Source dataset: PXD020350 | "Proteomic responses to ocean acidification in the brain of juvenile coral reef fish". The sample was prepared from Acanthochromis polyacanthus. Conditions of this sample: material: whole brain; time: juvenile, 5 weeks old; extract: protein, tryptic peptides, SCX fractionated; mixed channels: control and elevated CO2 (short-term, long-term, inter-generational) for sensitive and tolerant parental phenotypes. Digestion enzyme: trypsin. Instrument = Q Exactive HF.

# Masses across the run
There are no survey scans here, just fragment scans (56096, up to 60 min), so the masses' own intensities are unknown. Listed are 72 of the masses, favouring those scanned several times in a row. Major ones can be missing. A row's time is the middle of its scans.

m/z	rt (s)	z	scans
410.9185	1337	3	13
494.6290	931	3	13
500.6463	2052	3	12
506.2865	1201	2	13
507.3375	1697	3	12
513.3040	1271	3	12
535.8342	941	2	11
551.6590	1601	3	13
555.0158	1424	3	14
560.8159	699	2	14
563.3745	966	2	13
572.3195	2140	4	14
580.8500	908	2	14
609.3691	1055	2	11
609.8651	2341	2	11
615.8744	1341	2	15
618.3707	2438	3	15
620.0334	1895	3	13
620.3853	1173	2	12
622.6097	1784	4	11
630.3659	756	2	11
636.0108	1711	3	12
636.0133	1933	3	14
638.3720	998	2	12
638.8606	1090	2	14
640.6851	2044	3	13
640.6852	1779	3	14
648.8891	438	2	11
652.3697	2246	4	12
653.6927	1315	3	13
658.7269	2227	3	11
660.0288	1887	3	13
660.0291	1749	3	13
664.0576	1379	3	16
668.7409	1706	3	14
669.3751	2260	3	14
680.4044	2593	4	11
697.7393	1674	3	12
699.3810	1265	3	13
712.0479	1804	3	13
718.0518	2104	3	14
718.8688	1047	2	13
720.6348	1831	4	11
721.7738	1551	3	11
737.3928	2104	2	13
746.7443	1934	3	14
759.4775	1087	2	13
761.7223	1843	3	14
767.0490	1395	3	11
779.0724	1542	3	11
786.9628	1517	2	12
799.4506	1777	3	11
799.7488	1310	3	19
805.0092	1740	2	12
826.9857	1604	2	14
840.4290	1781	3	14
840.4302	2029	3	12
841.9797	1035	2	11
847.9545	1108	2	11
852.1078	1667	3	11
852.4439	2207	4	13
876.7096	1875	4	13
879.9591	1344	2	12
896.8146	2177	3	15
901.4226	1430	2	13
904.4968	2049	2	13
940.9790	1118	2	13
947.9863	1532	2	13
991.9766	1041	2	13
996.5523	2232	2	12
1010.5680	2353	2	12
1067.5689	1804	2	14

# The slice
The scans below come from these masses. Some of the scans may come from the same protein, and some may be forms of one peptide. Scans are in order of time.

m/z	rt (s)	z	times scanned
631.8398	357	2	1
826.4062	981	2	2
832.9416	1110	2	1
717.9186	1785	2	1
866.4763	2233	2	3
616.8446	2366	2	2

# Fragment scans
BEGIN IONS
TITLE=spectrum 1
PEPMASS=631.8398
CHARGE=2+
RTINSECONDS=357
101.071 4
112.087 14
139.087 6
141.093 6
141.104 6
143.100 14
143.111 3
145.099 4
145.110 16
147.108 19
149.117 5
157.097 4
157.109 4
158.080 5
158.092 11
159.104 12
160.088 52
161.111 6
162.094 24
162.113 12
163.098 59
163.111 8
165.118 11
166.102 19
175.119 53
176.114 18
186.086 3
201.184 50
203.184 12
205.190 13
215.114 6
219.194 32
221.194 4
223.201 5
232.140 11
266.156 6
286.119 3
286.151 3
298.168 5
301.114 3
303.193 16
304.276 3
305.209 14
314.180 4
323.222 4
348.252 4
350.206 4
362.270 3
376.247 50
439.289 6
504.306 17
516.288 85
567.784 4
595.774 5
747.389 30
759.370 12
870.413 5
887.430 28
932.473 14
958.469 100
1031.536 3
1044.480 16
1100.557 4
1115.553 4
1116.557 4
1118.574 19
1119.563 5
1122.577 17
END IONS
Top hit: (itraq8)-AQQDGQVGR
Assignment confidence: 0.99
Assigned peaks: y1 +R = 175.119, y2 +G = 232.140, y5 +GQV = 516.288, y7 +QD = 759.370, y8 +Q = 887.430, b1 +(itraq8)-A = 376.247, b2 +Q = 504.306, b4 +QD = 747.389, b6 +GQ = 932.473, b7 +V = 1031.536, y1-H2O = 157.109, y1-NH3 = 158.092, y2-NH3 = 215.114, y3-NH3 = 314.180, y8-NH3 = 870.413, a1 = 348.252, int. QDG = 301.114, imm. Q = 101.071, imm. R-NH3 = 112.087, intact tag = 305.209

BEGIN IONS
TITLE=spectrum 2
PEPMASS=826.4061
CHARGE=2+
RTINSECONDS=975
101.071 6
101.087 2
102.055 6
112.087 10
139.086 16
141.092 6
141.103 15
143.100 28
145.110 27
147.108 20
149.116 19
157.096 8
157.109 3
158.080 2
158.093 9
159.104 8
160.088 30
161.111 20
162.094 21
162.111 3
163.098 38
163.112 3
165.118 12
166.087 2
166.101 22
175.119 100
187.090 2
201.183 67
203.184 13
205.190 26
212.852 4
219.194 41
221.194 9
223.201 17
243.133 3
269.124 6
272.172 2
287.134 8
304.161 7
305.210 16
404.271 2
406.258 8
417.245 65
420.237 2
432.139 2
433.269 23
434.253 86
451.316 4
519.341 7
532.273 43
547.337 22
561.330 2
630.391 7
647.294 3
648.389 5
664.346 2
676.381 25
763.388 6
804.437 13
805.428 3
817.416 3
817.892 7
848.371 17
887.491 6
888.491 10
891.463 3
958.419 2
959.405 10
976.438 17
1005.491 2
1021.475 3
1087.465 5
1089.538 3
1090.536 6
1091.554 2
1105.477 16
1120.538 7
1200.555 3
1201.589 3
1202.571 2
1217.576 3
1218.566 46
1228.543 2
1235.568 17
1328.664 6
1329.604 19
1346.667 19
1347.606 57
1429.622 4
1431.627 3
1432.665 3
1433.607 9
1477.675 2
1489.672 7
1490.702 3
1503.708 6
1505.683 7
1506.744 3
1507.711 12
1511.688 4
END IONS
Top hit: (itraq8)-ELEQSNDDLER
Assignment confidence: 0.99
Assigned peaks: y1 +R = 175.119, y2 +E = 304.161, y3 +L = 417.245, y4 +D = 532.273, y5 +D = 647.294, y7 +SN = 848.371, y8 +Q = 976.438, y9 +E = 1105.477, y10 +L = 1218.566, b1 +(itraq8)-E = 434.253, b2 +L = 547.337, b3 +E = 676.381, b4 +Q = 804.437, b5 +S = 891.463, b7 +ND = 1120.538, b8 +D = 1235.568, b10 +LE = 1477.675, y1-H2O = 157.109, y1-NH3 = 158.093, y2-NH3 = 287.134, y8-H2O = 958.419, y8-NH3 = 959.405, y9-H2O = 1087.465, y10-H2O = 1200.555, a1 = 406.258, a2 = 519.341, a3 = 648.389, precursor-NH3++ = 817.892, int. LE = 243.133, imm. Q = 101.071, imm. E = 102.055, imm. R-NH3 = 112.087, intact tag = 305.210

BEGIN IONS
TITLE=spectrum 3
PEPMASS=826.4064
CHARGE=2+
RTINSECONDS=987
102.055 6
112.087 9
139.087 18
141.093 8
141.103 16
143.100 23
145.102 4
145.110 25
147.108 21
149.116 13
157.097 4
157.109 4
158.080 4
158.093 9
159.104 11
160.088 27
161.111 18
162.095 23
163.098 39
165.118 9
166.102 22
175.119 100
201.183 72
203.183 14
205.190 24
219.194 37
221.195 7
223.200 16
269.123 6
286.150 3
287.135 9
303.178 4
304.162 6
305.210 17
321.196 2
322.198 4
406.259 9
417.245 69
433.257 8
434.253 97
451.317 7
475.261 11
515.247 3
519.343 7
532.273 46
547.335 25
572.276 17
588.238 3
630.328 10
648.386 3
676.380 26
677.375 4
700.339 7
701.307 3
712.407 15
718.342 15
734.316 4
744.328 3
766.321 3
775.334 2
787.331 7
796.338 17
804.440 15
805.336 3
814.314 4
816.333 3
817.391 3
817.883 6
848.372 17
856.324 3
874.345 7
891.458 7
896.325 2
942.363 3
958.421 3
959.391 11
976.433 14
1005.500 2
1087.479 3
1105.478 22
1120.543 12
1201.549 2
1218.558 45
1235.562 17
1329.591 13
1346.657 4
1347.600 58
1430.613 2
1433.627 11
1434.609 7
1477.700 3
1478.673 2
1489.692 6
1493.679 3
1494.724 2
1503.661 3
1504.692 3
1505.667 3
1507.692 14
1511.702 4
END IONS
The same precursor as scan 2 and at about the same time. The peaks in common include scan 2's y1, y2, y3, y4, y7, y8, y9 and y10.
Top hit: (itraq8)-ELEQSNDDLER
Assignment confidence: 0.99
Assigned peaks: y1 +R = 175.119, y2 +E = 304.162, y3 +L = 417.245, y4 +D = 532.273, y7 +SND = 848.372, y8 +Q = 976.433, y9 +E = 1105.478, y10 +L = 1218.558, b1 +(itraq8)-E = 434.253, b2 +L = 547.335, b3 +E = 676.380, b4 +Q = 804.440, b7 +SND = 1120.543, b8 +D = 1235.562, b10 +LE = 1477.700, y1-H2O = 157.109, y1-NH3 = 158.093, y2-H2O = 286.150, y2-NH3 = 287.135, y4-NH3 = 515.247, y8-H2O = 958.421, a1 = 406.259, a2 = 519.343, a3 = 648.386, imm. E = 102.055, imm. R-NH3 = 112.087, intact tag = 305.210

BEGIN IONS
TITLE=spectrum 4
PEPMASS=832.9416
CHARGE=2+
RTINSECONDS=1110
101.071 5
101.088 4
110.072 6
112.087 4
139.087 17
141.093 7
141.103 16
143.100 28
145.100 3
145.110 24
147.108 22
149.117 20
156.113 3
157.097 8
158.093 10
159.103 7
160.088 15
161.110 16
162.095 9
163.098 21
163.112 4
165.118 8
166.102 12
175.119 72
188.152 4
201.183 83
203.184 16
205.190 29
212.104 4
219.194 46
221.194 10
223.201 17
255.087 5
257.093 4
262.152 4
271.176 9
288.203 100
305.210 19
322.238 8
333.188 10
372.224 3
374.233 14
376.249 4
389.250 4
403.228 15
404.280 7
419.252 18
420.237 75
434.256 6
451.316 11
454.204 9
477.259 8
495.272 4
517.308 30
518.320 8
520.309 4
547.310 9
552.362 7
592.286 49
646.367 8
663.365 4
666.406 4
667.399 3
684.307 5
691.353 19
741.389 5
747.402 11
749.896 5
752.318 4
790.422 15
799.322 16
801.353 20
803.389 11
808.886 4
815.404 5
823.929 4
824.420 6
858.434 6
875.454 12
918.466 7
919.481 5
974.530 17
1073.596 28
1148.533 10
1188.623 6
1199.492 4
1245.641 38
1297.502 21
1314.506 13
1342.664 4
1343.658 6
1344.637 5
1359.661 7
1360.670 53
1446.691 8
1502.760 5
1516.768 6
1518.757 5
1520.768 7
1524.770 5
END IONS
Top hit: (itraq8)-DGDVVQTEGATLR
Assignment confidence: 0.99
Assigned peaks: y1 +R = 175.119, y2 +L = 288.203, y3 +T = 389.250, y5 +GA = 517.308, y7 +TE = 747.402, y8 +Q = 875.454, y9 +V = 974.530, y10 +V = 1073.596, y11 +D = 1188.623, y12 +G = 1245.641, b1 +(itraq8)-D = 420.237, b2 +G = 477.259, b3 +D = 592.286, b4 +V = 691.353, b5 +V = 790.422, b6 +Q = 918.466, y1-NH3 = 158.093, y2-NH3 = 271.176, y3-NH3 = 372.224, y8-NH3 = 858.434, b11-H2O = 1359.661, b11-NH3 = 1360.670, precursor-H2O++ = 823.929, precursor-NH3++ = 824.420, imm. Q = 101.071, imm. R-NH3 = 112.087, intact tag = 305.210

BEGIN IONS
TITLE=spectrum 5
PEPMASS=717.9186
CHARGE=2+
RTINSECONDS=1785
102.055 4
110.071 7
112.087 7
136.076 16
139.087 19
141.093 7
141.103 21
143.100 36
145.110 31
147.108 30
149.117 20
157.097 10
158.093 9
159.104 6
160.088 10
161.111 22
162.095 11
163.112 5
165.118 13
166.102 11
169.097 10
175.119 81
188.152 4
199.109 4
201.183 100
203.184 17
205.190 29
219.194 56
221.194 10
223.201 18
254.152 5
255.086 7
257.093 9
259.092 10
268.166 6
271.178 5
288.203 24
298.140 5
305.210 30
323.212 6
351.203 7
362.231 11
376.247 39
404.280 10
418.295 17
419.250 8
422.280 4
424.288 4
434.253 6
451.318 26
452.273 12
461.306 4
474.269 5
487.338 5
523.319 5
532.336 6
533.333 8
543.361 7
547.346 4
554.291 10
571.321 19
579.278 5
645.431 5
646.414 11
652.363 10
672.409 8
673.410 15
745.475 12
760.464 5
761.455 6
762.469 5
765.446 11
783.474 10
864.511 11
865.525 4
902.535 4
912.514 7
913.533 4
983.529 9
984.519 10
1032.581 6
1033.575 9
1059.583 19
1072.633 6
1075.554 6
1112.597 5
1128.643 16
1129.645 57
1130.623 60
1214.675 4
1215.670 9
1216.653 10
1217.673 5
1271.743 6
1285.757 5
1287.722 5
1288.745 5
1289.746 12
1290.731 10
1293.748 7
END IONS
Top hit: (itraq8)-AFELVPAVER
Assignment confidence: 0.99
Assigned peaks: y1 +R = 175.119, y4 +AVE = 474.269, y5 +P = 571.321, y7 +LV = 783.474, y8 +E = 912.514, y9 +F = 1059.583, b1 +(itraq8)-A = 376.247, b2 +F = 523.319, b3 +E = 652.363, b4 +L = 765.446, b5 +V = 864.511, y1-NH3 = 158.093, y5-NH3 = 554.291, imm. E = 102.055, imm. R-NH3 = 112.087

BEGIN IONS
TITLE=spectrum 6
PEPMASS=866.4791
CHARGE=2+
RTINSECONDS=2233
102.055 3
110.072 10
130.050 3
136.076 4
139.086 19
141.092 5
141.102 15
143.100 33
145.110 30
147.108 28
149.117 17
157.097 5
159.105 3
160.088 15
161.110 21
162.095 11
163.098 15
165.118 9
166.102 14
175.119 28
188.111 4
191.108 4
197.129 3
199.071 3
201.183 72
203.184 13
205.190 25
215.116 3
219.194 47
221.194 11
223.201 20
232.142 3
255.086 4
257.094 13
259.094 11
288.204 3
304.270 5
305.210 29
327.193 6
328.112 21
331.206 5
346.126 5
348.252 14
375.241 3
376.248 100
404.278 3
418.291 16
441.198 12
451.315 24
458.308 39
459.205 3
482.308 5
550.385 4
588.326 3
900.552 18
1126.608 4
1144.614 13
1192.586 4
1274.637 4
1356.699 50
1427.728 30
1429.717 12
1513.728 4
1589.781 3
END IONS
Top hit: (itraq8)-APDEDTLIDLLGR
Assignment confidence: 0.90
Assigned peaks: y1 +R = 175.119, y2 +G = 232.142, y4 +LL = 458.308, y8 = 900.552, y10 +ED = 1144.614, y12 +PD = 1356.699, b1 +(itraq8)-A = 376.248, b3 +PD = 588.326, b9 = 1274.637, y2-NH3 = 215.116, y10-H2O = 1126.608, a1 = 348.252, int. EDT-H2O = 328.112, int. EDT = 346.126, int. EDTL = 459.205, imm. E = 102.055, intact tag = 305.210

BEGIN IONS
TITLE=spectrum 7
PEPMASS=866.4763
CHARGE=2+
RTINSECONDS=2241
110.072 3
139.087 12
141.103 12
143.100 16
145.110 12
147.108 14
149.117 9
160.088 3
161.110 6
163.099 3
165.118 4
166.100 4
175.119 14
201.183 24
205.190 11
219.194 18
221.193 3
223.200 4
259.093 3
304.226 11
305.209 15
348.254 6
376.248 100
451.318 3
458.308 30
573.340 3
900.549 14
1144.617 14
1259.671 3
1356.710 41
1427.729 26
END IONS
The same precursor as scan 6 and at about the same time. Shared peaks include that scan's b1, y1, y4, y8, y10 and y12.
Top hit: (itraq8)-APDEDTLIDLLGR
Assignment confidence: 0.99
Assigned peaks: y1 +R = 175.119, y4 +LLG = 458.308, y5 +D = 573.340, y8 +TLI = 900.549, y10 +ED = 1144.617, y11 +D = 1259.671, y12 +P = 1356.710, b1 +(itraq8)-A = 376.248, a1 = 348.254

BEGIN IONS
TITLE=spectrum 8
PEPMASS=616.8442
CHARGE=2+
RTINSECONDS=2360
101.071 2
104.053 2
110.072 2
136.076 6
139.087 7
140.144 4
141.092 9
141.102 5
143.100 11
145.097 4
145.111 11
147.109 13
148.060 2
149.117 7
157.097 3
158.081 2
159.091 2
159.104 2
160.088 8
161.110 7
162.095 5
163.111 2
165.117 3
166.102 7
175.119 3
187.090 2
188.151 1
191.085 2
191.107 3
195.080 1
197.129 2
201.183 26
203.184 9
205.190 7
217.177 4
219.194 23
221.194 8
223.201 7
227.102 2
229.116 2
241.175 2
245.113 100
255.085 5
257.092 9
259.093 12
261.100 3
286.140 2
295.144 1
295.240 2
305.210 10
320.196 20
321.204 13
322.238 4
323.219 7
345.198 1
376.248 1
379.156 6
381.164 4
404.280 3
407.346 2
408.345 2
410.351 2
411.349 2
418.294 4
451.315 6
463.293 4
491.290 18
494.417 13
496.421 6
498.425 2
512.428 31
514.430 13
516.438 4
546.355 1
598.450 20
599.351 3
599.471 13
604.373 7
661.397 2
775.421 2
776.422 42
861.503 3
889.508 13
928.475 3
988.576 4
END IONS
Top hit: (itraq8)-WIGDIVPE
Assignment confidence: 0.99
Assigned peaks: y1 +E = 148.060, y2 +P = 245.113, b1 +(itraq8)-W = 491.290, b2 +I = 604.373, b3 +G = 661.397, b4 +D = 776.422, b5 +I = 889.508, b6 +V = 988.576, y2-H2O = 227.102, a1 = 463.293, int. IGD = 286.140, imm. W = 159.091, intact tag = 305.210

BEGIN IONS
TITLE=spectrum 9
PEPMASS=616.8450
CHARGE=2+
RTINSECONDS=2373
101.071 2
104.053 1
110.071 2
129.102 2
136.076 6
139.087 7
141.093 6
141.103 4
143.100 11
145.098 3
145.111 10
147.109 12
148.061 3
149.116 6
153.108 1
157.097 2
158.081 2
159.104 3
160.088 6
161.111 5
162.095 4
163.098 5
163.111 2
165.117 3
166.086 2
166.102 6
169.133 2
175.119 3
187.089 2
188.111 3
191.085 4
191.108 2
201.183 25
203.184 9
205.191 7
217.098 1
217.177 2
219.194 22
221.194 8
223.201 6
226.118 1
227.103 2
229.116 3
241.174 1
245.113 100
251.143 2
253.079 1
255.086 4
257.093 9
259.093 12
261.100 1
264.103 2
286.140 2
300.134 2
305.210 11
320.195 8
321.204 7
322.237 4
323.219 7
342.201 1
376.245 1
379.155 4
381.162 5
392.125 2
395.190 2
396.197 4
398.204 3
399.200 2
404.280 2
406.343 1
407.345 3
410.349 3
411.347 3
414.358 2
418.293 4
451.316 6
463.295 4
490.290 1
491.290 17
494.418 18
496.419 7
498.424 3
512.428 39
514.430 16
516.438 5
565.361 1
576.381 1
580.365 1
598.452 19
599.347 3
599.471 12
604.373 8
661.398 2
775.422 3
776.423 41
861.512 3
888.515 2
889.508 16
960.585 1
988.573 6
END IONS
The same precursor as scan 8 and at about the same time. Recurring here: that scan's b1, b2, b3, b4, b5, b6, y1 and y2.
Top hit: (itraq8)-WIGDIVPE
Assignment confidence: 0.99
Assigned peaks: y1 +E = 148.061, y2 +P = 245.113, b1 +(itraq8)-W = 491.290, b2 +I = 604.373, b3 +G = 661.398, b4 +D = 776.423, b5 +I = 889.508, b6 +V = 988.573, y2-H2O = 227.103, a1 = 463.295, a2 = 576.381, a5 = 861.512, a6 = 960.585, int. IGD = 286.140, intact tag = 305.210

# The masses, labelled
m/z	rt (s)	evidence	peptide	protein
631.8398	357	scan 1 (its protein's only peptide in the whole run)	(itraq8)-AQQDGQVGR	DDHD domain containing 2 (A0A3Q1EXP0) (rests on one peptide)
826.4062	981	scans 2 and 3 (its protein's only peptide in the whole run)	(itraq8)-ELEQSNDDLER	NudE neurodevelopment protein 1-like 1a (A0A3Q1FG13) (rests on one peptide)
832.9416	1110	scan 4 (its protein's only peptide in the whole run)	(itraq8)-DGDVVQTEGATLR	Endoribonuclease LACTB2 (A0A3Q1FAU3) (rests on one peptide)
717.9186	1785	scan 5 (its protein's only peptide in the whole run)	(itraq8)-AFELVPAVER	Transforming growth factor, beta receptor associated protein 1 (A0A3Q1EG61) (rests on one peptide)
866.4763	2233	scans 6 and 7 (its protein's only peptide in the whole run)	(itraq8)-APDEDTLIDLLGR	Peptidyl-tRNA hydrolase 2, mitochondrial (A0A3Q1G3X1) (rests on one peptide)
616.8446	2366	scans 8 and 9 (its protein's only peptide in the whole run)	(itraq8)-WIGDIVPE	CutA divalent cation tolerance homolog (A0A3Q1F0L8) (rests on one peptide)